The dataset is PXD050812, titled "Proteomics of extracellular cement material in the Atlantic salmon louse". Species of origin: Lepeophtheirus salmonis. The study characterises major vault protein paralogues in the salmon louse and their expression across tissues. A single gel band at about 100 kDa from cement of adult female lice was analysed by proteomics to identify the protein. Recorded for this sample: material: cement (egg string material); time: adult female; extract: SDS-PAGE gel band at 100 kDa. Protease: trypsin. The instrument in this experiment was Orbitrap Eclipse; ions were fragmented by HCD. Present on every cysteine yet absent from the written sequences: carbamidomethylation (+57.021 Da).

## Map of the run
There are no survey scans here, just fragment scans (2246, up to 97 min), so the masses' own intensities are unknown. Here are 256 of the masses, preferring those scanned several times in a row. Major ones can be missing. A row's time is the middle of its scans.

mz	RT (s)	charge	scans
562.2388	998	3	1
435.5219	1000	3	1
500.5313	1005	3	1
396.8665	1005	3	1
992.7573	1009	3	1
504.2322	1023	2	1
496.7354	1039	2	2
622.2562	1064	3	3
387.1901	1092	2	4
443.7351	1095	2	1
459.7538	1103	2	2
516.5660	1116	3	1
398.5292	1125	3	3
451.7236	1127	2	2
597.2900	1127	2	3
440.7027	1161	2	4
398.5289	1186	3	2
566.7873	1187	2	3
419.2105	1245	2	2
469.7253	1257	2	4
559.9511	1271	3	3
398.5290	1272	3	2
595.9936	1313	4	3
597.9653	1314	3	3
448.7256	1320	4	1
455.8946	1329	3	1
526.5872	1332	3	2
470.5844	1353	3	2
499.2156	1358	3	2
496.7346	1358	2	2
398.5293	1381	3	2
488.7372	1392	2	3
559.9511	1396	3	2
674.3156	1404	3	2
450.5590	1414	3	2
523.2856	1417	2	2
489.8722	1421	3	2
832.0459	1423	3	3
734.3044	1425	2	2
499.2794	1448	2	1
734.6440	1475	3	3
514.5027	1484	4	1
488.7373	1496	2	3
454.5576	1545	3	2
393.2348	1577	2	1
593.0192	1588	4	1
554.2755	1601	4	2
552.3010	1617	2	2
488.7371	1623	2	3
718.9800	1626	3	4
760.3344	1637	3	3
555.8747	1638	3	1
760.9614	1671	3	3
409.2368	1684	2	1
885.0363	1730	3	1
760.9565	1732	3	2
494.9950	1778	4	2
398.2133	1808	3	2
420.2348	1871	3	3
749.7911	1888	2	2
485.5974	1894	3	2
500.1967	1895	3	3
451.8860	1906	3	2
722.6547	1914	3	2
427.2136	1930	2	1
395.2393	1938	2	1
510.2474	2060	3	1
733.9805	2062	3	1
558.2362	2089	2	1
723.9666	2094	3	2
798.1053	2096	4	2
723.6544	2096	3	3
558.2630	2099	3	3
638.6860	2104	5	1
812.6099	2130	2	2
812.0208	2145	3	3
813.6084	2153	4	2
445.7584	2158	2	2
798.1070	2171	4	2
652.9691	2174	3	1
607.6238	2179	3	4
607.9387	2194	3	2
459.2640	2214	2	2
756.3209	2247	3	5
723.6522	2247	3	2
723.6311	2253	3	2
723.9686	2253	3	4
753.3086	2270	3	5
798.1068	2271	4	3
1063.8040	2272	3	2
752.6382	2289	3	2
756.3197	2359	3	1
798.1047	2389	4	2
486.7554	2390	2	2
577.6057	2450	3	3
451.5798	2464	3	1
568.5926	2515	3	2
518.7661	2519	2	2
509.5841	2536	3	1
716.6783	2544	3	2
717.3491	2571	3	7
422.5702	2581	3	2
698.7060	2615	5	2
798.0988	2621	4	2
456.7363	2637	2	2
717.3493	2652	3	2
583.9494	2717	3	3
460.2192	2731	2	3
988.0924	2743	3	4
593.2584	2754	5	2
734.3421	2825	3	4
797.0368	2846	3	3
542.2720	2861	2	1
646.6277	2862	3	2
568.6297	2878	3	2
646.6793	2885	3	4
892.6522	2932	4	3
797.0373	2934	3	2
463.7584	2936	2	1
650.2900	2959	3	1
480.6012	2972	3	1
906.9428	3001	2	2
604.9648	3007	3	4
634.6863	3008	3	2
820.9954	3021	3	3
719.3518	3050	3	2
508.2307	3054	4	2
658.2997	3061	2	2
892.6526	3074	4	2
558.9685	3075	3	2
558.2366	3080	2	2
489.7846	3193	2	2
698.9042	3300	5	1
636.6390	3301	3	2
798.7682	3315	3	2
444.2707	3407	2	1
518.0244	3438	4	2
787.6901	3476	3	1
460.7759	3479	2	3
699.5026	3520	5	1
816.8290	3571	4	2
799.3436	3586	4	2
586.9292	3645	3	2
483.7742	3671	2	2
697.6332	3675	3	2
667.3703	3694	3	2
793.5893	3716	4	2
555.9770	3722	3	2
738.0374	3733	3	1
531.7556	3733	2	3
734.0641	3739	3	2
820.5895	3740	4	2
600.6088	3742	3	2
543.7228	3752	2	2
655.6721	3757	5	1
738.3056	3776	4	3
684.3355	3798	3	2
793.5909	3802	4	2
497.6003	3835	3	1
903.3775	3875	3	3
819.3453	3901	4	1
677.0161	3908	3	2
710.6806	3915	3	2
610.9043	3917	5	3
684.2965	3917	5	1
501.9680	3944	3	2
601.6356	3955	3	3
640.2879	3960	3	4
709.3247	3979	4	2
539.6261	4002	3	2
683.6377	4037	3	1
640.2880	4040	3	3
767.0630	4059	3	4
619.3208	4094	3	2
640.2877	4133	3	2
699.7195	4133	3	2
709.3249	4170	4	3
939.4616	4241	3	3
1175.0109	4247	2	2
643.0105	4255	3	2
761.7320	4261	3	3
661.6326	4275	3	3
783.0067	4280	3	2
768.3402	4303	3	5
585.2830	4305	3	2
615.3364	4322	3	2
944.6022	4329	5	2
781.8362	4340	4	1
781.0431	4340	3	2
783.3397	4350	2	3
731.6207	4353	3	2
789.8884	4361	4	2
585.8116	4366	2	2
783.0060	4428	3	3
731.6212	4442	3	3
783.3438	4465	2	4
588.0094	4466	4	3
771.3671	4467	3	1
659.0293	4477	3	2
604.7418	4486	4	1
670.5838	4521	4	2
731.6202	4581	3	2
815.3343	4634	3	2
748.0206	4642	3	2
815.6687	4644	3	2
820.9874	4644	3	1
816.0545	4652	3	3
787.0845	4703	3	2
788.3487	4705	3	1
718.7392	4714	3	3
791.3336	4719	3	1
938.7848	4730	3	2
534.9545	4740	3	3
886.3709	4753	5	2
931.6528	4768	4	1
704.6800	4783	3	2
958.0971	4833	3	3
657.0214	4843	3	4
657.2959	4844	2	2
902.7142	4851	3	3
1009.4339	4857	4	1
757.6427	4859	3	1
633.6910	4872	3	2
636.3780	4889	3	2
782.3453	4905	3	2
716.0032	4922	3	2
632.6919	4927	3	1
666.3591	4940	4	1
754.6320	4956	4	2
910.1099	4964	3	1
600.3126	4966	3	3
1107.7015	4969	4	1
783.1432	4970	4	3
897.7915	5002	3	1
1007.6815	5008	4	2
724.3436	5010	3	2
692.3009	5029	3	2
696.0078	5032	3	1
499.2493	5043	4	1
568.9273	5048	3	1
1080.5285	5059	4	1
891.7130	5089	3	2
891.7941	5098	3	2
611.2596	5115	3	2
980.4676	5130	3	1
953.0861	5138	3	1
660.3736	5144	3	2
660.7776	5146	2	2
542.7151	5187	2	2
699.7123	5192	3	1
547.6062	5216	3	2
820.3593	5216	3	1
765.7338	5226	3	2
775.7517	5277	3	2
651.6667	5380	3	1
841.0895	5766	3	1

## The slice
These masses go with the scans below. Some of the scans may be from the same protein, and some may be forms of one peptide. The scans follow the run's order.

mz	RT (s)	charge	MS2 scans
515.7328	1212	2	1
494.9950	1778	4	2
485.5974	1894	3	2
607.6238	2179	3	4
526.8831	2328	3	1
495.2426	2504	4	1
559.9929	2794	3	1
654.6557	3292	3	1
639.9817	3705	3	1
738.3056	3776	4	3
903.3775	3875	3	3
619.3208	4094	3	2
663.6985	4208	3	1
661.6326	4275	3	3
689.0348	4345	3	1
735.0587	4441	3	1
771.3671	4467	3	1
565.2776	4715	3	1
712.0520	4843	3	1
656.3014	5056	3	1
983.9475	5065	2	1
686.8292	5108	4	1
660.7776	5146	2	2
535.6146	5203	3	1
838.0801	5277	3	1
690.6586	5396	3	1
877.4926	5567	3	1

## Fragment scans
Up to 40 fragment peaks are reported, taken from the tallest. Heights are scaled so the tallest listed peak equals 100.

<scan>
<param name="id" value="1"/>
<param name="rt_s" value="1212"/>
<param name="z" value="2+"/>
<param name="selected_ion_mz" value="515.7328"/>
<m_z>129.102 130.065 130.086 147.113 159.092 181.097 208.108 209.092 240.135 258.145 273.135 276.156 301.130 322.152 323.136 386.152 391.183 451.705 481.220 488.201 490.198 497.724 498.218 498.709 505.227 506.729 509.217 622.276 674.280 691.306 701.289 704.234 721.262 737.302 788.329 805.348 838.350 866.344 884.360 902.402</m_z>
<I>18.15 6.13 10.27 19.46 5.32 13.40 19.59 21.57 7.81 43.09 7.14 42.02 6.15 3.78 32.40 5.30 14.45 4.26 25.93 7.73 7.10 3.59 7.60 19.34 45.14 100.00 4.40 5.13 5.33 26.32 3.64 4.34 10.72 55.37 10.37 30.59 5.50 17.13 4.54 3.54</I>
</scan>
ID: QPNWNDEK
Reliability: 0.99
Source protein: Female cement gland peroxidase 2 (A0A649ZUF4)
Assignments:
y1+ +K 147.113
y2+ +E 276.156
y3+ +D 391.183
y4+ +N 505.227
y5+ +W 691.306
y6+ +N 805.348
y7+ +P 902.402
y7++ 451.705
b7+ 884.360
y1-H2O+ 129.102
y1-NH3+ 130.086
y2-H2O+ 258.145
y4-NH3+ 488.201
y5-NH3+ 674.280
y6-NH3+ 788.329
b2-H2O+ 208.108
b2-NH3+ 209.092
b3-H2O+ 322.152
b3-NH3+ 323.136
b4-NH3+ 509.217
b5-H2O+ 622.276
b6-H2O+ 737.302
b7-H2O+ 866.344
parent-H2O++ 506.729
NW-CO internal 273.135
NW internal 301.130
W immonium 159.092

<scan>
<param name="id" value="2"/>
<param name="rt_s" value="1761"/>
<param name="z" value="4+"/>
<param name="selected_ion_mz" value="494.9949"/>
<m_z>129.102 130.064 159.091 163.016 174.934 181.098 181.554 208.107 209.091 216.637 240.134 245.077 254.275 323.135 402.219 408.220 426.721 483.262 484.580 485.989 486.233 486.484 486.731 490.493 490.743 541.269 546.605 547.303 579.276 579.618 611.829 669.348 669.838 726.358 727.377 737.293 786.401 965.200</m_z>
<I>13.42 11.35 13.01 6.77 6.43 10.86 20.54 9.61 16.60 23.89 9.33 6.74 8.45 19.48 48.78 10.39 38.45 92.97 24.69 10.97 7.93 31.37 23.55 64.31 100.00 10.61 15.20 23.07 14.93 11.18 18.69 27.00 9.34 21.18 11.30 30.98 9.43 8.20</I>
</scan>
ID: QPNWNDEKLYQETRR
Reliability: 0.99
Source protein: Female cement gland peroxidase 2 (A0A649ZUF4)
Assignments:
y3++ +TRR 216.637
y6++ +YQE 426.721
y7++ +L 483.262
y8++ +K 547.303
y9++ +E 611.829
y9+++ 408.220
y10++ +D 669.348
y11++ +N 726.358
y11+++ 484.580
y12+++ +W 546.605
b2-H2O+ 208.107
b2-NH3+ 209.091
b3-NH3+ 323.135
b6-H2O+ 737.293
parent-H2O++++ 490.493
parent-NH3++++ 490.743
DE internal 245.077
W immonium 159.091

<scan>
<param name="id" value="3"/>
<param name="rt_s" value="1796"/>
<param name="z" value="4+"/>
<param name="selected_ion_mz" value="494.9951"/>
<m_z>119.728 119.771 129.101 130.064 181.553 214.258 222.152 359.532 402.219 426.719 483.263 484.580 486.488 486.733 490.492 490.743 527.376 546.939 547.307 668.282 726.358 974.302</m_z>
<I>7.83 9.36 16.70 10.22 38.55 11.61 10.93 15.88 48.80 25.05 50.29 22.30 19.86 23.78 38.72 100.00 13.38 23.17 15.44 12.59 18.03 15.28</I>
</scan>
The same precursor as scan 2. Recurring here: that scan's y6++, y7++, y8++, y11++ and y11+++.
ID: QPNWNDEKLYQETRR
Reliability: 0.90
Source protein: Female cement gland peroxidase 2 (A0A649ZUF4)
Assignments:
y6++ 426.719
y7++ +L 483.263
y8++ +K 547.307
y11++ +NDE 726.358
y11+++ 484.580
parent-H2O++++ 490.492
parent-NH3++++ 490.743

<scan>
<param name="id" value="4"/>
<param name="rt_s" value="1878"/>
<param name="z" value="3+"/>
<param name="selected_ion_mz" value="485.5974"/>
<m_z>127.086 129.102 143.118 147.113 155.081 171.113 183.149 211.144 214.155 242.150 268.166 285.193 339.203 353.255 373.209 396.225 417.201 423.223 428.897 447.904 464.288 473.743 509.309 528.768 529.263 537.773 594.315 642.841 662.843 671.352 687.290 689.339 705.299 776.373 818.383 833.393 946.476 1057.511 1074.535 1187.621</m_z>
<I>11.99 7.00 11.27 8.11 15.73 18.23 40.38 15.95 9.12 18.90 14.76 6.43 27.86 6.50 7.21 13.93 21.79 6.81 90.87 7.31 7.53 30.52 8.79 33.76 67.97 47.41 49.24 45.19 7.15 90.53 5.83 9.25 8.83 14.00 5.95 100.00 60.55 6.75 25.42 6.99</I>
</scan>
ID: LGPLQIGSCRPEK
Reliability: 0.99
Source protein: Female cement gland peroxidase 2 (A0A649ZUF4)
Assignments:
y1+ +K 147.113
y3+ +PE 373.209
y5+ +CR 689.339
y6+ +S 776.373
y7+ +G 833.393
y7++ 417.201
y8+ +I 946.476
y8++ 473.743
y9+ +Q 1074.535
y9++ 537.773
y10+ +L 1187.621
y10++ 594.315
y11++ +P 642.841
y11+++ 428.897
y12++ +G 671.352
y12+++ 447.904
b2+ +LG 171.113
b3+ +P 268.166
b5+ +LQ 509.309
y1-H2O+ 129.102
y9-NH3+ 1057.511
y9-H2O++ 528.768
y9-NH3++ 529.263
y12-NH3++ 662.843
a2+ 143.118
GP-CO internal 127.086
GP internal 155.081
PL-CO internal 183.149
PL internal 211.144
LQ-CO internal 214.155
LQ internal 242.150
PLQ internal 339.203
GPLQ internal 396.225

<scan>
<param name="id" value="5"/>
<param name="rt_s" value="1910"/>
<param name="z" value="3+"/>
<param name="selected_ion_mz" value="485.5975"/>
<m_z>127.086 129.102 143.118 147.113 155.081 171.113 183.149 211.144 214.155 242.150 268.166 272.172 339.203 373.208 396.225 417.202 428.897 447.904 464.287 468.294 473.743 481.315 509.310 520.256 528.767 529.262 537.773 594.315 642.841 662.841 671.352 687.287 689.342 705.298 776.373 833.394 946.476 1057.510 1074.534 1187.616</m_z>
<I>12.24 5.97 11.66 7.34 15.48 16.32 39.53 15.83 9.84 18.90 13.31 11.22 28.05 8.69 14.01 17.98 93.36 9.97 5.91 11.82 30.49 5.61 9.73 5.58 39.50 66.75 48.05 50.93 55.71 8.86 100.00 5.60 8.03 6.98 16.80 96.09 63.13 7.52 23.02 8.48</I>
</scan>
The same precursor as scan 4. Shared peaks include that scan's y9+, y9++, y10+, y10++, y11++, y11+++, y12++ and y12+++.
ID: LGPLQIGSCRPEK
Reliability: 0.99
Source protein: Female cement gland peroxidase 2 (A0A649ZUF4)
Assignments:
y1+ +K 147.113
y3+ +PE 373.208
y5+ +CR 689.342
y6+ +S 776.373
y7+ +G 833.394
y7++ 417.202
y8+ +I 946.476
y8++ 473.743
y9+ +Q 1074.534
y9++ 537.773
y10+ +L 1187.616
y10++ 594.315
y11++ +P 642.841
y11+++ 428.897
y12++ +G 671.352
y12+++ 447.904
b2+ +LG 171.113
b3+ +P 268.166
b5+ +LQ 509.310
y1-H2O+ 129.102
y9-NH3+ 1057.510
y9-H2O++ 528.767
y9-NH3++ 529.262
y12-NH3++ 662.841
a2+ 143.118
a5+ 481.315
GP-CO internal 127.086
GP internal 155.081
PL-CO internal 183.149
PL internal 211.144
LQ-CO internal 214.155
LQ internal 242.150
PLQ internal 339.203
GPLQ internal 396.225

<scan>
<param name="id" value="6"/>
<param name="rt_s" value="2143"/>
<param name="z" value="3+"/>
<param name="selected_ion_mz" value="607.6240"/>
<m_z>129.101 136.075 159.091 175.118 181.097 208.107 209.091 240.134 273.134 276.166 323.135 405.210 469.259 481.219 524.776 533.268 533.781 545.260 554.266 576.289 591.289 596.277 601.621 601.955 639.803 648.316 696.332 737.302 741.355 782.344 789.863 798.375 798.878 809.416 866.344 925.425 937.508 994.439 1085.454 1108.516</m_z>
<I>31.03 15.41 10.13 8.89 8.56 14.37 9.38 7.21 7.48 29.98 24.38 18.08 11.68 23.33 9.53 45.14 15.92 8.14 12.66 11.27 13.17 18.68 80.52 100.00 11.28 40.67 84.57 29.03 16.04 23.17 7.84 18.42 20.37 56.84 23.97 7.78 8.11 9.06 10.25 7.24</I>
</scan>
Relative to scan 2, the neutral mass is about 156.10 Da lighter. Shifted by that mass, divided by the ion's charge: scan 2's y8++ to 469.259 (y7++ here), y9++ to 533.781 (y8++ here), y10++ to 591.289 (y9++ here), y11++ to 648.316 (y10++ here).
ID: QPNWNDEKLYQETR
Reliability: 0.99
Source protein: Female cement gland peroxidase 2 (A0A649ZUF4)
Assignments:
y1+ +R 175.118
y2+ +T 276.166
y3+ +E 405.210
y4+ +Q 533.268
y5+ +Y 696.332
y6+ +L 809.416
y7+ +K 937.508
y7++ 469.259
y8++ +E 533.781
y9++ +D 591.289
y10++ +N 648.316
y11++ +W 741.355
y12++ +N 798.375
y8-H2O++ 524.776
y10-NH3++ 639.803
y12-NH3++ 789.863
b2-H2O+ 208.107
b2-NH3+ 209.091
b3-NH3+ 323.135
b6-H2O+ 737.302
b7-H2O+ 866.344
b8-H2O+ 994.439
b9-NH3+ 1108.516
b9-H2O++ 554.266
parent-H2O+++ 601.621
Y immonium 136.075
W immonium 159.091
parent-H2O+++ iso1 601.955
y12++ iso1 798.878

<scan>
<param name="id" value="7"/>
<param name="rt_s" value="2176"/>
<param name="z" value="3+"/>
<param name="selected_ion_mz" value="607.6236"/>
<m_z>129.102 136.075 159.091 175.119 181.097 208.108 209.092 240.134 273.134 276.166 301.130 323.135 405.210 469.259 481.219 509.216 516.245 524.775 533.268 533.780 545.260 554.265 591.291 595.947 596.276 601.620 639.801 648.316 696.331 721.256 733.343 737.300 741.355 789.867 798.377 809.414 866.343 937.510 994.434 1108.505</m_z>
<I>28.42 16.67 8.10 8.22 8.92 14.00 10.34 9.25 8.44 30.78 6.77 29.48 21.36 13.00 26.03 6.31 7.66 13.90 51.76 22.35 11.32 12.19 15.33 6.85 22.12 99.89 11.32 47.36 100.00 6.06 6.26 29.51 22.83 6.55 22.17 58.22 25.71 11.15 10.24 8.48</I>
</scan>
The same precursor as scan 6. Shared peaks include that scan's y6+, y7+, y7++, y8++, y9++, y10++, y11++ and y12++.
ID: QPNWNDEKLYQETR
Reliability: 0.99
Source protein: Female cement gland peroxidase 2 (A0A649ZUF4)
Assignments:
y1+ +R 175.119
y2+ +T 276.166
y3+ +E 405.210
y4+ +Q 533.268
y5+ +Y 696.331
y6+ +L 809.414
y7+ +K 937.510
y7++ 469.259
y8++ +E 533.780
y9++ +D 591.291
y10++ +N 648.316
y11++ +W 741.355
y12++ +N 798.377
y4-NH3+ 516.245
y8-H2O++ 524.775
y10-NH3++ 639.801
y12-NH3++ 789.867
b2-H2O+ 208.108
b2-NH3+ 209.092
b3-NH3+ 323.135
b4-NH3+ 509.216
b6-H2O+ 737.300
b7-H2O+ 866.343
b8-H2O+ 994.434
b9-NH3+ 1108.505
b9-H2O++ 554.265
parent-H2O+++ 601.620
NW-CO internal 273.134
NW internal 301.130
Y immonium 136.075
W immonium 159.091

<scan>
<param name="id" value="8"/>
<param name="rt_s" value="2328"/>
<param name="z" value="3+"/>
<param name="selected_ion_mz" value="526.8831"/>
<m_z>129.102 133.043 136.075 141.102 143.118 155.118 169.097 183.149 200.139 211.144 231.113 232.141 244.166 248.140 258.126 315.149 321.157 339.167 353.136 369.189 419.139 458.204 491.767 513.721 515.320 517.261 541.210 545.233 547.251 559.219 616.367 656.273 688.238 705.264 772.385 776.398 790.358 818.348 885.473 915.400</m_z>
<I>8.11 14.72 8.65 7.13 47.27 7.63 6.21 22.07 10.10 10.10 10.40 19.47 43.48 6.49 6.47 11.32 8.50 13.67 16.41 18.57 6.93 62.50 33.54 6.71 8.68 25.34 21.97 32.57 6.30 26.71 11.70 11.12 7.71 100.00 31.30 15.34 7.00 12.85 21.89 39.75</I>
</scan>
ID: no peptide assigned

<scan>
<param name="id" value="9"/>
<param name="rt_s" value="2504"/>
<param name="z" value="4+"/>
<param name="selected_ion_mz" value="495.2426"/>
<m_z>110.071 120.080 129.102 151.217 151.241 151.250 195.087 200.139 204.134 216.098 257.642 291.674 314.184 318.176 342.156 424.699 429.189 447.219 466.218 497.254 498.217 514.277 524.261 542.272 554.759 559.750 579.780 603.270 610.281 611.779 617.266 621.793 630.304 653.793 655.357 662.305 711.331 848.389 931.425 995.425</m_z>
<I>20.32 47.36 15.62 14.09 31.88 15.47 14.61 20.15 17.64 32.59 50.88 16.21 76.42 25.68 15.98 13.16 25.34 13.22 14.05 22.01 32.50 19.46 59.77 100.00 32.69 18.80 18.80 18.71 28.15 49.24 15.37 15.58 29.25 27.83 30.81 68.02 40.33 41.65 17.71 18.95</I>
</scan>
ID: FGHSLITNIM(+15.99)HTYENGK
Reliability: 0.99
Source protein: Female cement gland peroxidase 2 (A0A649ZUF4)
Assignments:
y2+ +GK 204.134
y3+ +N 318.176
y4+ +E 447.219
y5+ +Y 610.281
y6+ +T 711.331
y7+ +H 848.389
y7++ 424.699
y8+ +M(+15.99) 995.425
y8++ 498.217
y9++ +I 554.759
y10++ +N 611.779
y11++ +T 662.305
b3+ +FGH 342.156
b4+ +S 429.189
b5+ +L 542.272
b6+ +I 655.357
y1-H2O+ 129.102
y8-CH4SO+ 931.425
y8-CH4SO++ 466.218
y10-CH4SO++ 579.780
y10-NH3++ 603.270
y11-CH4SO++ 630.304
y11-NH3++ 653.793
b5-H2O+ 524.261
a5+ 514.277
GH internal 195.087
TN internal 216.098
H immonium 110.071
F immonium 120.080

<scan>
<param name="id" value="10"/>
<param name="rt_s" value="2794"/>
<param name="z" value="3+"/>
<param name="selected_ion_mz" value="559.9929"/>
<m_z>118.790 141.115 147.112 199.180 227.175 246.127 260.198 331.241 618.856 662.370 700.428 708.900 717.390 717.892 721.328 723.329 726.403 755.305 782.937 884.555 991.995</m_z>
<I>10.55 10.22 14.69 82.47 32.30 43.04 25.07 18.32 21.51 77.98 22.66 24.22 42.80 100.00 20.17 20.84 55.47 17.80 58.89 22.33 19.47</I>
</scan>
ID: ILQSASGHAILNNVLK
Reliability: 0.99
Source protein: Valine--tRNA ligase (A0A0K2UCH4)
Assignments:
y1+ +K 147.112
y2+ +L 260.198
y6+ 700.428
y8+ +AI 884.555
y12++ 618.856
y13++ +S 662.370
y14++ +Q 726.403
y15++ +L 782.937
b2+ +IL 227.175
y14-H2O++ 717.390
y14-NH3++ 717.892
a2+ 199.180

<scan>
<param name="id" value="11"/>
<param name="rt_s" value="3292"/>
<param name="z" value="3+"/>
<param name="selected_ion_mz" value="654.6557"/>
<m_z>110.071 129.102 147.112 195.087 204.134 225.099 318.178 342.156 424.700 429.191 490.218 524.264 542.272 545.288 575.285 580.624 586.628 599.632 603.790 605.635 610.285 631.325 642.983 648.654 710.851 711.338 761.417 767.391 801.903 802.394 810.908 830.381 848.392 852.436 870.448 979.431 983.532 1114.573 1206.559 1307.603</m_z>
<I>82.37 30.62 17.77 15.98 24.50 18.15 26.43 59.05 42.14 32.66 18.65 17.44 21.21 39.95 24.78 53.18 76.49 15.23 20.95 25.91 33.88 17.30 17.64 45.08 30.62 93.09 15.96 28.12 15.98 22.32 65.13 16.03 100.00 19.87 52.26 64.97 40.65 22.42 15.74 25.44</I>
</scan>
Against scan 9, this peptide measures about 16.00 Da lighter. Shared peaks include scan 9's b4+, b5+, y2+, y3+, y5+, y6+, y7+ and y7++. Moved by the same mass, divided by the ion's charge: scan 9's y8+ to 979.431, y8++ to 490.218.
ID: FGHSLITNIMHTYENGK
Reliability: 0.99
Source protein: Female cement gland peroxidase 2 (A0A649ZUF4)
Assignments:
y1+ +K 147.112
y2+ +G 204.134
y3+ +N 318.178
y5+ +YE 610.285
y6+ +T 711.338
y7+ +H 848.392
y7++ 424.700
y8+ +M 979.431
y8++ 490.218
y10+ +NI 1206.559
y11+ +T 1307.603
y12++ +I 710.851
y13++ +L 767.391
y14++ +S 810.908
y15+++ +H 586.628
y16+++ +G 605.635
b3+ +FGH 342.156
b4+ +S 429.191
b5+ +L 542.272
b8+ +ITN 870.448
b9+ +I 983.532
b10+ +M 1114.573
y1-H2O+ 129.102
y7-H2O+ 830.381
y14-H2O++ 801.903
y14-NH3++ 802.394
b5-H2O+ 524.264
b8-H2O+ 852.436
parent-H2O+++ 648.654
GH internal 195.087
HS internal 225.099
H immonium 110.071

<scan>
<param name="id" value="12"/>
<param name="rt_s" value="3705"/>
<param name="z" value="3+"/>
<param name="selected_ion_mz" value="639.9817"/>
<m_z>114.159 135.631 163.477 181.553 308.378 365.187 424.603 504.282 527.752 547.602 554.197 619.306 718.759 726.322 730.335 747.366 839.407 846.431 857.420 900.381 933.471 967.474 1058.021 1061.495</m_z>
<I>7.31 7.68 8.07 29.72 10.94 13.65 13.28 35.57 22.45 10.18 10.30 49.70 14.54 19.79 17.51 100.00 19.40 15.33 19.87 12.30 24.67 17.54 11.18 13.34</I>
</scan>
ID: ESNYHLLQSVQDSLER
Reliability: 0.90
Source protein: glutamate dehydrogenase [NAD(P)(+)] (A0A0K2TX10)
Assignments:
y4+ 504.282
y5+ +D 619.306
y6+ +Q 747.366
y7+ +V 846.431
y8+ +S 933.471
b7+ 857.420
y6-NH3+ 730.335
y6-H2O++ 365.187
b6-H2O+ 726.322
b7-H2O+ 839.407
b8-H2O+ 967.474
b9-H2O++ 527.752

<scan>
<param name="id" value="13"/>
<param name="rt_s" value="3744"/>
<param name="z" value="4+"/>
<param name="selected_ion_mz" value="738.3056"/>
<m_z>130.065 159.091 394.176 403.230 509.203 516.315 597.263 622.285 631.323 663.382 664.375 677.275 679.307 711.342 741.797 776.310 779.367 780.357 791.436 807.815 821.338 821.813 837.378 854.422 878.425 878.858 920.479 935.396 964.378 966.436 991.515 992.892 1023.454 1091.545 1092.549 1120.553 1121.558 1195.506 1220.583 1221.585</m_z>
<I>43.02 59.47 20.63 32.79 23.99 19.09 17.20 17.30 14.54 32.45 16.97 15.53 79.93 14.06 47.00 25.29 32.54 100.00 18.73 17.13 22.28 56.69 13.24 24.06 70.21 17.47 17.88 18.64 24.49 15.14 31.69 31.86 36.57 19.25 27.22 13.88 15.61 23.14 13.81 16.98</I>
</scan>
ID: not identified

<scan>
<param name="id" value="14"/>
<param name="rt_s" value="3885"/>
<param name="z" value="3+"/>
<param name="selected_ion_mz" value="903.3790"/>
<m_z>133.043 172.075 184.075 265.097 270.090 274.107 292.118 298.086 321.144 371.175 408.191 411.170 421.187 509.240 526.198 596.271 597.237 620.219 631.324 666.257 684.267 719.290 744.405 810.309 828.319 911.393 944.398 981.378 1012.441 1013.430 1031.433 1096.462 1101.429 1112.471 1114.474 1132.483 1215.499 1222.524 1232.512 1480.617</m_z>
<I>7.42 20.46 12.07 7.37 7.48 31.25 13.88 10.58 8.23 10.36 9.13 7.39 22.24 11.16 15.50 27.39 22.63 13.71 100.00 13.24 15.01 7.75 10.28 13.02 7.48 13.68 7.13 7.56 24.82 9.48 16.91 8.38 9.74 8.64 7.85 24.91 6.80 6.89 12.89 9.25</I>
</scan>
ID: unassigned

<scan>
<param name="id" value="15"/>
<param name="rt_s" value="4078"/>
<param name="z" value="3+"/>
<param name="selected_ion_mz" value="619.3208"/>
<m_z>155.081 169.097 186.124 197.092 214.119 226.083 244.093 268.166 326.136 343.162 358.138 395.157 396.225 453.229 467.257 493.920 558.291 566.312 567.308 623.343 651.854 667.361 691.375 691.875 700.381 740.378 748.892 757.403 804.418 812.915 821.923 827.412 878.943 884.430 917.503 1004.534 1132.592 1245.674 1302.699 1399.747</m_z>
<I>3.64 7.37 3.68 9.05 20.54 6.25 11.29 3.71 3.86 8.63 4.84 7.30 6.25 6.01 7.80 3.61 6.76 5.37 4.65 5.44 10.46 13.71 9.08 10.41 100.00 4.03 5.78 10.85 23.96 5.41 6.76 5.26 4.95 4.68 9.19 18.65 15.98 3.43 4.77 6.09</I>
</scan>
ID: VNENPGLQSLHTLFMR
Reliability: 0.99
Source protein: Female cement gland peroxidase 2 (A0A649ZUF4)
Assignments:
y3+ +FMR 453.229
y4+ +L 566.312
y5+ +T 667.361
y6+ +H 804.418
y7+ +L 917.503
y8+ +S 1004.534
y9+ +Q 1132.592
y10+ +L 1245.674
y10++ 623.343
y11+ +G 1302.699
y11++ 651.854
y12+ +P 1399.747
y12++ 700.381
y13++ +N 757.403
y14++ +E 821.923
y15++ +N 878.943
b2+ +VN 214.119
b3+ +E 343.162
y9-NH3++ 558.291
y12-H2O++ 691.375
y13-NH3++ 748.892
y14-H2O++ 812.915
b2-NH3+ 197.092
b3-NH3+ 326.136
a2+ 186.124
PG internal 155.081
NE-H2O internal 226.083
NE internal 244.093
PGL internal 268.166
NEN internal 358.138
PGLQ internal 396.225
y12-H2O++ iso1 691.875

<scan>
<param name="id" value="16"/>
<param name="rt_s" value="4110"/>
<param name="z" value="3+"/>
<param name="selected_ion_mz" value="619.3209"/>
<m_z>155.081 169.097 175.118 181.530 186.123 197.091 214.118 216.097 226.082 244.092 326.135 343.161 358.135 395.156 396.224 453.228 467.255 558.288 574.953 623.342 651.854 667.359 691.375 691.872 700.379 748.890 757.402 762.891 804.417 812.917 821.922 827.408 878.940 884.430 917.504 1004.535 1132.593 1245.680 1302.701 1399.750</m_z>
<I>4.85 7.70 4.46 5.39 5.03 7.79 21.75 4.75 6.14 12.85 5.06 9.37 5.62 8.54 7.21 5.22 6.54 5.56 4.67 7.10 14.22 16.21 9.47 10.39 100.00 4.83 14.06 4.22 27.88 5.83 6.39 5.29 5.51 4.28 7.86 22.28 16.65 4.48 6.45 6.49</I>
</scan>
Same precursor as scan 15. Shared peaks include scan 15's y10++, y11+, y11++, y12+, y12++, y13++, y14++ and y15++.
ID: VNENPGLQSLHTLFMR
Reliability: 0.99
Source protein: Female cement gland peroxidase 2 (A0A649ZUF4)
Assignments:
y1+ +R 175.118
y3+ +FM 453.228
y5+ +TL 667.359
y6+ +H 804.417
y7+ +L 917.504
y8+ +S 1004.535
y9+ +Q 1132.593
y10+ +L 1245.680
y10++ 623.342
y11+ +G 1302.701
y11++ 651.854
y12+ +P 1399.750
y12++ 700.379
y13++ +N 757.402
y14++ +E 821.922
y15++ +N 878.940
b2+ +VN 214.118
b3+ +E 343.161
y9-NH3++ 558.288
y12-H2O++ 691.375
y12-NH3++ 691.872
y13-NH3++ 748.890
y14-H2O++ 812.917
b2-NH3+ 197.091
b3-NH3+ 326.135
a2+ 186.123
PG internal 155.081
QS internal 216.097
NE-H2O internal 226.082
NE internal 244.092
NEN internal 358.135
PGLQ internal 396.224

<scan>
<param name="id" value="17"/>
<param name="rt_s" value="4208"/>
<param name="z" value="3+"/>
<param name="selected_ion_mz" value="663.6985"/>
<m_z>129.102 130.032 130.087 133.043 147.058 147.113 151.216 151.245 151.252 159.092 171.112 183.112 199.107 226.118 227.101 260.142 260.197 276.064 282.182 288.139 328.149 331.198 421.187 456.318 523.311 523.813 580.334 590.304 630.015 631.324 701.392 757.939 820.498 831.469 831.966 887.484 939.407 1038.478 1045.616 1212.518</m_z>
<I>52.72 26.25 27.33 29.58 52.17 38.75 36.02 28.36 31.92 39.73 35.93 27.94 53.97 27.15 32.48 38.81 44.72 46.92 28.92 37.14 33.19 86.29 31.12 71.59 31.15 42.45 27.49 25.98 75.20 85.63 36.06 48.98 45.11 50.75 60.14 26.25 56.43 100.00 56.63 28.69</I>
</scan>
ID: TPEFLELNPQHNIPVLK
Reliability: 0.99
Source protein: Glutathione S-transferase 1, isoform D (GST1D, C1BVG2)
Assignments:
y1+ +K 147.113
y2+ +L 260.197
y4+ +PV 456.318
y7+ +HNI 820.498
y9+ +PQ 1045.616
y9++ 523.311
y10++ +N 580.334
y12++ +EL 701.392
y13++ +L 757.939
y14++ +F 831.469
y16+++ +PE 630.015
b2+ +TP 199.107
b3+ +E 328.149
y1-H2O+ 129.102
y1-NH3+ 130.087
y15-NH3++ 887.484
a2+ 171.112
PQHNI internal 590.304
y14++ iso1 831.966

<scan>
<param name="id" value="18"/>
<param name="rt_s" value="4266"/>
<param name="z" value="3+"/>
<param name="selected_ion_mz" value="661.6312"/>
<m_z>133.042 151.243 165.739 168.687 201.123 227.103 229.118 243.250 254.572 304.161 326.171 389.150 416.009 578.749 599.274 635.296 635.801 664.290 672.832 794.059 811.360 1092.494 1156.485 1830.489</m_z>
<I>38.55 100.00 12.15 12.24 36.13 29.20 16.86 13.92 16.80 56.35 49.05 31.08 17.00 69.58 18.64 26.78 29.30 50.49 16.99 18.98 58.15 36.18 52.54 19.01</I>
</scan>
ID: DICPEVIPTM(+15.99)FSTGDER
Reliability: 0.90
Source protein: Female cement gland peroxidase 2 (A0A649ZUF4)
Assignments:
y2+ +ER 304.161
y6+ 664.290
y7+ +F 811.360
y10+ +PTM(+15.99) 1156.485
y10++ 578.749
y11++ +I 635.296
b2+ +DI 229.118
b3+ +C 389.150
y10-CH4SO+ 1092.494
a2+ 201.123
PE internal 227.103
PEV internal 326.171
C(cam) immonium 133.042
y11++ iso1 635.801

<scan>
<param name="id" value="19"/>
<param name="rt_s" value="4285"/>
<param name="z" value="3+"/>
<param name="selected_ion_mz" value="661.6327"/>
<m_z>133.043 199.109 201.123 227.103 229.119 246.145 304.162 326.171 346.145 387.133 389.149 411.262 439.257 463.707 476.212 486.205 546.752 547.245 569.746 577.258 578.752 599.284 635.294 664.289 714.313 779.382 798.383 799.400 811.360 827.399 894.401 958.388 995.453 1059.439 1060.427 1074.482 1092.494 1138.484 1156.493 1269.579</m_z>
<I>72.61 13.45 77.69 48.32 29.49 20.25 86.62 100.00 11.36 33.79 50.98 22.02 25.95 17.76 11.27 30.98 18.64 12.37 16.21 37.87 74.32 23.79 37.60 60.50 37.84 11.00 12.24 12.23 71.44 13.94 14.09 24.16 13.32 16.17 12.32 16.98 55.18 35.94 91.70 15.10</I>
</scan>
The same precursor as scan 18 and at about the same time. The peaks in common include that scan's b2+, b3+, y2+, y6+, y7+, y10+, y10++ and y11++.
ID: DICPEVIPTM(+15.99)FSTGDER
Reliability: 0.99
Source protein: Female cement gland peroxidase 2 (A0A649ZUF4)
Assignments:
y2+ +ER 304.162
y4+ +GD 476.212
y5+ +T 577.258
y6+ +S 664.289
y7+ +F 811.360
y8+ +M(+15.99) 958.388
y9+ +T 1059.439
y10+ +P 1156.493
y10++ 578.752
y11+ +I 1269.579
y11++ 635.294
b2+ +DI 229.119
b3+ +C 389.149
b4+ +P 486.205
b6+ +EV 714.313
b7+ +I 827.399
y8-CH4SO+ 894.401
y10-CH4SO+ 1092.494
y10-H2O+ 1138.484
y10-CH4SO++ 546.752
y10-H2O++ 569.746
a2+ 201.123
a7+ 799.400
PT internal 199.109
PE internal 227.103
PEV internal 326.171
PTM(+15.99) internal 346.145
CPE internal 387.133
VIPT internal 411.262
PEVI internal 439.257
C(cam) immonium 133.043

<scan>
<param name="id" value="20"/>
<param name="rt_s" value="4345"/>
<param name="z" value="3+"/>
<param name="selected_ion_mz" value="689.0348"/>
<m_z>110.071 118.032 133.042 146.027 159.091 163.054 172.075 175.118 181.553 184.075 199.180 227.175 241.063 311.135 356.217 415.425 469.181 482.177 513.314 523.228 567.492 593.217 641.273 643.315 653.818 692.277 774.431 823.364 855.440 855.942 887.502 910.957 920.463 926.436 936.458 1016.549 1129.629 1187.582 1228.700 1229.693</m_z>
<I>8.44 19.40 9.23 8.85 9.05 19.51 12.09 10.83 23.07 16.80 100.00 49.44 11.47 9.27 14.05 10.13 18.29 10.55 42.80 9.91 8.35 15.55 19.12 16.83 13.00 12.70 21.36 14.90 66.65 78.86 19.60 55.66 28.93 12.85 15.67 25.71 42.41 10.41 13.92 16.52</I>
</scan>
ID: IIEPCSHVLELNFPLQR
Reliability: 0.99
Source protein: glutamate dehydrogenase [NAD(P)(+)] (A0A0K2TX10)
Assignments:
y1+ +R 175.118
y4+ +PLQ 513.314
y6+ +NF 774.431
y7+ +L 887.502
y8+ +E 1016.549
y9+ +L 1129.629
y10+ +V 1228.700
y14++ 855.440
b2+ +II 227.175
b3+ +E 356.217
b8+ 936.458
y15-H2O++ 910.957
a2+ 199.180
PCSH internal 482.177
H immonium 110.071
C(cam) immonium 133.042
y14++ iso1 855.942
y10+ iso1 1229.693

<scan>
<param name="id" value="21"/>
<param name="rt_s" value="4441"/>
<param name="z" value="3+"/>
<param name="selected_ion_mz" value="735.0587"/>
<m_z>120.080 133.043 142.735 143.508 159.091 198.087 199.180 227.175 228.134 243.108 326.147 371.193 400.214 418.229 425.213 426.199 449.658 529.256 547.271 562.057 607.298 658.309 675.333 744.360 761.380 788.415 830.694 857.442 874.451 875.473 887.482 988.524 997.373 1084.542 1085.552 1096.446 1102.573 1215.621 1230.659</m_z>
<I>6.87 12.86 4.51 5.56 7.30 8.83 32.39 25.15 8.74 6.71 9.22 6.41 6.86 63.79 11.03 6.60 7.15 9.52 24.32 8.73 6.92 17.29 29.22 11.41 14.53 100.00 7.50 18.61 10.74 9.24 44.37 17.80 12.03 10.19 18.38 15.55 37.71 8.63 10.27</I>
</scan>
ID: LLENSFGIVQNTVIQEPSSK
Reliability: 0.99
Source protein: hypothetical protein (LSAA_7214, A0A7R8H6P4)
Assignments:
y4+ 418.229
y5+ +E 547.271
y6+ +Q 675.333
y7+ +I 788.415
y8+ +V 887.482
y9+ +T 988.524
y10+ +N 1102.573
b2+ +LL 227.175
b7+ 761.380
y4-H2O+ 400.214
y5-H2O+ 529.256
y6-NH3+ 658.309
y10-NH3+ 1085.552
b7-NH3+ 744.360
b8-NH3+ 857.442
a2+ 199.180
VQ internal 228.134
QN internal 243.108
IQE internal 371.193
F immonium 120.080

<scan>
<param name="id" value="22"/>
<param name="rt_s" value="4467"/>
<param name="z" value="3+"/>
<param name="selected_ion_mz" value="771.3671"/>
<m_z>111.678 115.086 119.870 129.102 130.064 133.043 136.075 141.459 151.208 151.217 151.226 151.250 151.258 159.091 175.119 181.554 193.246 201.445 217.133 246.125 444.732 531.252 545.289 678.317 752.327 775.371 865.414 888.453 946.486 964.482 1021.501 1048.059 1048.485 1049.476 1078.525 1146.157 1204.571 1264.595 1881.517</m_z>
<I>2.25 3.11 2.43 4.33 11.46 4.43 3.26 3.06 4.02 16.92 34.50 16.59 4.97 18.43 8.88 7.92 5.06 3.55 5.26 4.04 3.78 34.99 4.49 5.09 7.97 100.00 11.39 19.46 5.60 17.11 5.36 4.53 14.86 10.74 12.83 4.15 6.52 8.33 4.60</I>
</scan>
ID: GNLHNSEIVGGWCLPFPGSDR
Reliability: 0.99
Source protein: Saccharopine dehydrogenase NADP binding domain-containing protein (A0A0K2TXB5)
Assignments:
y1+ +R 175.119
y5+ 531.252
y6+ +F 678.317
y7+ +P 775.371
y8+ +L 888.453
y8++ 444.732
y9+ +C 1048.485
b7+ 752.327
b8+ +I 865.414
b9+ +V 964.482
b10+ +G 1021.501
b11+ +G 1078.525
b12+ +W 1264.595
C(cam) immonium 133.043
W immonium 159.091

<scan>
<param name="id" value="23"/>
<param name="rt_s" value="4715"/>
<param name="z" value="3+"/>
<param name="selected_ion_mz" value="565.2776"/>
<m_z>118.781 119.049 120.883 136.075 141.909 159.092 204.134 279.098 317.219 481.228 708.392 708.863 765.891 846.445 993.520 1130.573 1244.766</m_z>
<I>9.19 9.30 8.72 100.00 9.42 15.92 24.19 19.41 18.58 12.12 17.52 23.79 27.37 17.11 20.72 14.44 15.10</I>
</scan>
ID: YDWVHFEEGTLLGK
Reliability: 0.99
Source protein: hypothetical protein (LSAA_7214, A0A7R8H6P4)
Assignments:
y2+ +GK 204.134
y3+ +L 317.219
y8+ 846.445
y9+ +F 993.520
y10+ +H 1130.573
y13++ +DWV 765.891
b2+ +YD 279.098
Y immonium 136.075
W immonium 159.092

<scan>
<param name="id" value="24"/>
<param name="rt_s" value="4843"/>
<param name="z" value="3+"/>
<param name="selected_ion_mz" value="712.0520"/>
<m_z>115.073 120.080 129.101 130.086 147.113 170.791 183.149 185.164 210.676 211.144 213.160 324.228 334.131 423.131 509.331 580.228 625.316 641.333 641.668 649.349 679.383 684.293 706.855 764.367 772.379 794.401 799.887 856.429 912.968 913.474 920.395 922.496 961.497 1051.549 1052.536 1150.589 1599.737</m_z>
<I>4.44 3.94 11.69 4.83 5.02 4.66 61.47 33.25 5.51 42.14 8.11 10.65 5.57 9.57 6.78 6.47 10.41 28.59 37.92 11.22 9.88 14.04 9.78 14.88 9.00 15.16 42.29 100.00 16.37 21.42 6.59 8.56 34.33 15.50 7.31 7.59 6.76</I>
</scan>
ID: LVPIIADDFVEKDFGTGAVK
Reliability: 0.99
Source protein: Valine--tRNA ligase (A0A0K2UCH4)
Assignments:
y1+ +K 147.113
y7+ 679.383
y8+ +D 794.401
y9+ +K 922.496
y10+ +E 1051.549
y12++ +FV 649.349
y13++ +D 706.855
y14++ +D 764.367
y15++ +A 799.887
y16++ +I 856.429
y17++ +I 912.968
y18++ +P 961.497
y18+++ 641.333
b2+ +LV 213.160
y1-H2O+ 129.101
y1-NH3+ 130.086
a2+ 185.164
PI-CO internal 183.149
PI internal 211.144
PII internal 324.228
PIIADD internal 625.316
F immonium 120.080
y18+++ iso1 641.668
y17++ iso1 913.474

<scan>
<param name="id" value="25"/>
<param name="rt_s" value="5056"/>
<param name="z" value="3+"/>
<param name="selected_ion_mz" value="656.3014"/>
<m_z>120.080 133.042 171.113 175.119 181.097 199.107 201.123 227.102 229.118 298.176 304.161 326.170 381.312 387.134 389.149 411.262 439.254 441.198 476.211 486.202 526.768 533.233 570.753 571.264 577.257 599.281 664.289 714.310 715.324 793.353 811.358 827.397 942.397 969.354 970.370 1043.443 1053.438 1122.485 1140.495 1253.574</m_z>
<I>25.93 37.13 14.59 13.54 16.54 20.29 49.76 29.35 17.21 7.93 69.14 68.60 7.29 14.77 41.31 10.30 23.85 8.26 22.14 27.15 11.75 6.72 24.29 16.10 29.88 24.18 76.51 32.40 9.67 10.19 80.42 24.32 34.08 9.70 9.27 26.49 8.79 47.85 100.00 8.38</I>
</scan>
Compared with scan 18, this peptide measures about 15.99 Da lighter. Recurring here: scan 18's b2+, b3+, y2+, y6+ and y7+. Moved by the same mass, divided by the ion's charge: that scan's y10+ to 1140.495, y10++ to 570.753.
ID: DICPEVIPTMFSTGDER
Reliability: 0.99
Source protein: Female cement gland peroxidase 2 (A0A649ZUF4)
Assignments:
y1+ +R 175.119
y2+ +E 304.161
y4+ +GD 476.211
y5+ +T 577.257
y6+ +S 664.289
y7+ +F 811.358
y8+ +M 942.397
y9+ +T 1043.443
y10+ +P 1140.495
y10++ 570.753
y11+ +I 1253.574
b2+ +DI 229.118
b3+ +C 389.149
b4+ +P 486.202
b6+ +EV 714.310
b7+ +I 827.397
y7-H2O+ 793.353
y10-H2O+ 1122.485
a2+ 201.123
PT-CO internal 171.113
PT-H2O internal 181.097
PT internal 199.107
PE internal 227.102
PEV internal 326.170
CPE internal 387.134
VIPT internal 411.262
PEVI internal 439.254
F immonium 120.080
C(cam) immonium 133.042

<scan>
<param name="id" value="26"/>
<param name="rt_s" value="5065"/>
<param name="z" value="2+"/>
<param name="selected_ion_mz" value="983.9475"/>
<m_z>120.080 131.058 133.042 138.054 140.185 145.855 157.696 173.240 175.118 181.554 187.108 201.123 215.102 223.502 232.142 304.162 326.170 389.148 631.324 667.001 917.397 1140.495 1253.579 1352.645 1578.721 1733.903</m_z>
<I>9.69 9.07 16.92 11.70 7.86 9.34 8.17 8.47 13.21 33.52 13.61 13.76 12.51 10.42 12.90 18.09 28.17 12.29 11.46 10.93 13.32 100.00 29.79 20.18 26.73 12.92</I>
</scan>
The same neutral mass as scan 25, at another charge and at about the same time. The peaks in common include that scan's b3+, y1+, y2+, y10+ and y11+.
ID: DICPEVIPTMFSTGDER
Reliability: 0.90
Source protein: Female cement gland peroxidase 2 (A0A649ZUF4)
Assignments:
y1+ +R 175.118
y2+ +E 304.162
y10+ 1140.495
y11+ +I 1253.579
y12+ +V 1352.645
b3+ +DIC 389.148
a2+ 201.123
PEV internal 326.170
F immonium 120.080
C(cam) immonium 133.042

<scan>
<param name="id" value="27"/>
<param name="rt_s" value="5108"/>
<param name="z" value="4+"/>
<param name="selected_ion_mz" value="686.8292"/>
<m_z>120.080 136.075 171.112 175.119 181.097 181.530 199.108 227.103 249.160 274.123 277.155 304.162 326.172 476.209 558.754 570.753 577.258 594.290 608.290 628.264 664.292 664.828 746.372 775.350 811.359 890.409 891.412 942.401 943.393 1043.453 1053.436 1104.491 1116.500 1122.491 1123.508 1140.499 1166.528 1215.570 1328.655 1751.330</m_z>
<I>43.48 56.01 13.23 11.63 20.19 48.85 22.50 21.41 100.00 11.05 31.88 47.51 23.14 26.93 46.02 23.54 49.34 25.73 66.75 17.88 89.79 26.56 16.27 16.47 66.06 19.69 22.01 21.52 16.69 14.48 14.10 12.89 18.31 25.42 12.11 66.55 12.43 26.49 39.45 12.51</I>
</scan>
Compared with scan 25, this peptide measures about 777.41 Da heavier. Shared peaks include that scan's y4+, y5+, y6+, y7+, y8+, y9+, y10+ and y10++.
ID: YLPFEKDICPEVIPTMFSTGDER
Reliability: 0.99
Source protein: Female cement gland peroxidase 2 (A0A649ZUF4)
Assignments:
y1+ +R 175.119
y2+ +E 304.162
y4+ +GD 476.209
y5+ +T 577.258
y6+ +S 664.292
y7+ +F 811.359
y8+ +M 942.401
y9+ +T 1043.453
y10+ +P 1140.499
y10++ 570.753
b2+ +YL 277.155
y10-H2O+ 1122.491
a2+ 249.160
PT-CO internal 171.112
PT-H2O internal 181.097
PT internal 199.108
PE internal 227.103
IC internal 274.123
PEV internal 326.172
F immonium 120.080
Y immonium 136.075

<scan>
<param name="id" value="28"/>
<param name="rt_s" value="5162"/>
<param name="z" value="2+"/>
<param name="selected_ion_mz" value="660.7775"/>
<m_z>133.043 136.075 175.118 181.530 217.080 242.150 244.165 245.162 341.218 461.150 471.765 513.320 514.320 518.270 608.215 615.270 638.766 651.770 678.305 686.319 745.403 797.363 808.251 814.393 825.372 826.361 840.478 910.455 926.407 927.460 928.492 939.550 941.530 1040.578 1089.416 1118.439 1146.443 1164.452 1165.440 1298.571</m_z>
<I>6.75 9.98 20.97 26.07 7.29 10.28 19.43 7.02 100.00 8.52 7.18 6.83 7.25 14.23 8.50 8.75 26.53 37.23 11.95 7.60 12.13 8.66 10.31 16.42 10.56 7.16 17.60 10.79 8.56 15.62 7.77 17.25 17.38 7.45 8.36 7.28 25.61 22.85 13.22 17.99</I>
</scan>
ID: unidentified

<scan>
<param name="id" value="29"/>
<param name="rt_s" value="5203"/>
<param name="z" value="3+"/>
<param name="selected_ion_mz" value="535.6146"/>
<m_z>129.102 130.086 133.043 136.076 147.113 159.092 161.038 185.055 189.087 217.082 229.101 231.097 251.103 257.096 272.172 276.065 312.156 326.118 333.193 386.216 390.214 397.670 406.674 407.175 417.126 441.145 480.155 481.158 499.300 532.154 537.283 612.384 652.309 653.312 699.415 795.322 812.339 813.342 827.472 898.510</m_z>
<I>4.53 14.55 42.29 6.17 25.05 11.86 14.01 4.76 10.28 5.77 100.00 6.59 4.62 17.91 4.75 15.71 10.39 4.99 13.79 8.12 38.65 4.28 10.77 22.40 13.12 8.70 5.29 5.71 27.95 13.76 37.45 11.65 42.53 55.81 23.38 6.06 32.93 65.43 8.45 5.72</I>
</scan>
ID: DTLVDYAQSIINPR
Reliability: 0.99
Source protein: hypothetical protein (LSAA_7214, A0A7R8H6P4)
Assignments:
y2+ +PR 272.172
y3+ +N 386.216
y4+ +I 499.300
y5+ +I 612.384
y6+ +S 699.415
y7+ +Q 827.472
y8+ +A 898.510
b2+ +DT 217.082
b3-H2O+ 312.156
a2+ 189.087
Y immonium 136.076

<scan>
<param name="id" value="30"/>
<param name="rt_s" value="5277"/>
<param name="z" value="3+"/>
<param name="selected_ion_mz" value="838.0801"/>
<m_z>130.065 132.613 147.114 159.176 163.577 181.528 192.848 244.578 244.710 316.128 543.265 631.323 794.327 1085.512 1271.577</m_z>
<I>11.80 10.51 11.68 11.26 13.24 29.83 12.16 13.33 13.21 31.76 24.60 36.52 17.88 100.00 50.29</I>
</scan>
ID: EWLLTTLANAQGEPTDSFYEVK
Reliability: 0.60
Source protein: MAM domain-containing protein (A0A0K2UG02), if the peptide is right
Assignments:
y1+ +K 147.114
y9+ 1085.512
y9++ 543.265
y11+ +GE 1271.577
b2+ +EW 316.128

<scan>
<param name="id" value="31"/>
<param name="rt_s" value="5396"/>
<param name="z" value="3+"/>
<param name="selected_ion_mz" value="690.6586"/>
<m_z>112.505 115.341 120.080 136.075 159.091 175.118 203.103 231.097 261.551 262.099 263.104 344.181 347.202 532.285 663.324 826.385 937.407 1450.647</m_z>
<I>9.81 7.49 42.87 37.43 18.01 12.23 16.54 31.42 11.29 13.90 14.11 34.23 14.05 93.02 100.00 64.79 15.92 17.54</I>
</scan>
ID: TELLYSFFDQYMGQATR
Reliability: 0.99
Source protein: hypothetical protein (LSAA_7214, A0A7R8H6P4)
Assignments:
y1+ +R 175.118
y3+ +AT 347.202
y5+ +GQ 532.285
y6+ +M 663.324
y7+ +Y 826.385
y12+ 1450.647
b2+ +TE 231.097
b3+ +L 344.181
y8-NH3+ 937.407
a2+ 203.103
FD internal 263.104
F immonium 120.080
Y immonium 136.075

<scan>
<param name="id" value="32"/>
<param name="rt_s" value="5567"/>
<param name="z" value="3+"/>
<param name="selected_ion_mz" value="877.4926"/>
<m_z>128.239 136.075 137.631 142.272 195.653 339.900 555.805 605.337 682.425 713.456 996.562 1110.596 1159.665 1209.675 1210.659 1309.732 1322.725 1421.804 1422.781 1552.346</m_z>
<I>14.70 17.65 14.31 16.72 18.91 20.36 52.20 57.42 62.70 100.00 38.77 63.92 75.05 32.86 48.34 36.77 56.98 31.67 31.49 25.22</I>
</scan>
ID: RLVIAEWQNVVYGEFLPLVLGSK
Reliability: 0.90
Source protein: Female cement gland peroxidase 2 (A0A649ZUF4)
Assignments:
y7+ 713.456
y11+ 1159.665
y12+ +Y 1322.725
y13+ +V 1421.804
b6+ 682.425
b8+ +WQ 996.562
b9+ +N 1110.596
b9++ 555.805
b10+ +V 1209.675
b10++ 605.337
Y immonium 136.075

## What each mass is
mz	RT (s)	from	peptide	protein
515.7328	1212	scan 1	QPNWNDEK	Female cement gland peroxidase 2 (A0A649ZUF4)
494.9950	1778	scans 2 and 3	QPNWNDEKLYQETRR	Female cement gland peroxidase 2 (A0A649ZUF4)
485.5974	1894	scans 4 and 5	LGPLQIGSCRPEK	Female cement gland peroxidase 2 (A0A649ZUF4)
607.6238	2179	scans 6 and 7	QPNWNDEKLYQETR	Female cement gland peroxidase 2 (A0A649ZUF4)
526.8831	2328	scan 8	unknown	-
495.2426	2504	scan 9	FGHSLITNIM(+15.99)HTYENGK	Female cement gland peroxidase 2 (A0A649ZUF4)
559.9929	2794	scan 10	ILQSASGHAILNNVLK	Valine--tRNA ligase (A0A0K2UCH4)
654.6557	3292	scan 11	FGHSLITNIMHTYENGK	Female cement gland peroxidase 2 (A0A649ZUF4)
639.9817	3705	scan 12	ESNYHLLQSVQDSLER	glutamate dehydrogenase [NAD(P)(+)] (A0A0K2TX10)
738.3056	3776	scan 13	unknown	-
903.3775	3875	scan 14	unknown	-
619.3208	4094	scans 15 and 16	VNENPGLQSLHTLFMR	Female cement gland peroxidase 2 (A0A649ZUF4)
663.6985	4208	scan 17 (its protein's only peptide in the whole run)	TPEFLELNPQHNIPVLK	GST1D (rests on one peptide)
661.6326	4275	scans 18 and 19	DICPEVIPTM(+15.99)FSTGDER	Female cement gland peroxidase 2 (A0A649ZUF4)
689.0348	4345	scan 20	IIEPCSHVLELNFPLQR	glutamate dehydrogenase [NAD(P)(+)] (A0A0K2TX10)
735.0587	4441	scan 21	LLENSFGIVQNTVIQEPSSK	hypothetical protein (A0A7R8H6P4)
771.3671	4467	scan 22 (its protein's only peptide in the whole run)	GNLHNSEIVGGWCLPFPGSDR	Saccharopine dehydrogenase NADP binding domain-containing protein (A0A0K2TXB5) (rests on one peptide)
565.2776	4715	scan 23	YDWVHFEEGTLLGK	hypothetical protein (A0A7R8H6P4)
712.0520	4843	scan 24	LVPIIADDFVEKDFGTGAVK	Valine--tRNA ligase (A0A0K2UCH4)
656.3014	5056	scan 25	DICPEVIPTMFSTGDER	Female cement gland peroxidase 2 (A0A649ZUF4)
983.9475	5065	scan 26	DICPEVIPTMFSTGDER	Female cement gland peroxidase 2 (A0A649ZUF4)
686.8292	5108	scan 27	YLPFEKDICPEVIPTMFSTGDER	Female cement gland peroxidase 2 (A0A649ZUF4)
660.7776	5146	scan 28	unknown	-
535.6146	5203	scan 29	DTLVDYAQSIINPR	hypothetical protein (A0A7R8H6P4)
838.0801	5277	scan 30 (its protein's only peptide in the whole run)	EWLLTTLANAQGEPTDSFYEVK (uncertain)	MAM domain-containing protein (A0A0K2UG02), if the peptide is right (rests on one peptide)
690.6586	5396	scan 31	TELLYSFFDQYMGQATR	hypothetical protein (A0A7R8H6P4)
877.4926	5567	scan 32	RLVIAEWQNVVYGEFLPLVLGSK	Female cement gland peroxidase 2 (A0A649ZUF4)

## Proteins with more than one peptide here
- Scans 1, 2, 3, 4, 5, 6, 7, 9, 11, 15, 16, 18, 19, 25, 26, 27 and 32: 9 peptides of Female cement gland peroxidase 2 (A0A649ZUF4). These scans cover residues 43-55, 281-319, 332-368 and 403-419 of its 951 residues.
- Scans 10 and 24: 2 peptides of Valine--tRNA ligase (A0A0K2UCH4). These scans cover residues 348-367 and 771-786 of its 1135 residues.
- Scans 12 and 20: 2 peptides of glutamate dehydrogenase [NAD(P)(+)] (A0A0K2TX10). These scans cover residues 99-115 and 455-470 of its 552 residues.
- Scans 21, 23, 29 and 31: 4 peptides of hypothetical protein (LSAA_7214, A0A7R8H6P4). These scans cover residues 30-49, 162-178, 185-198 and 409-422 of its 673 residues.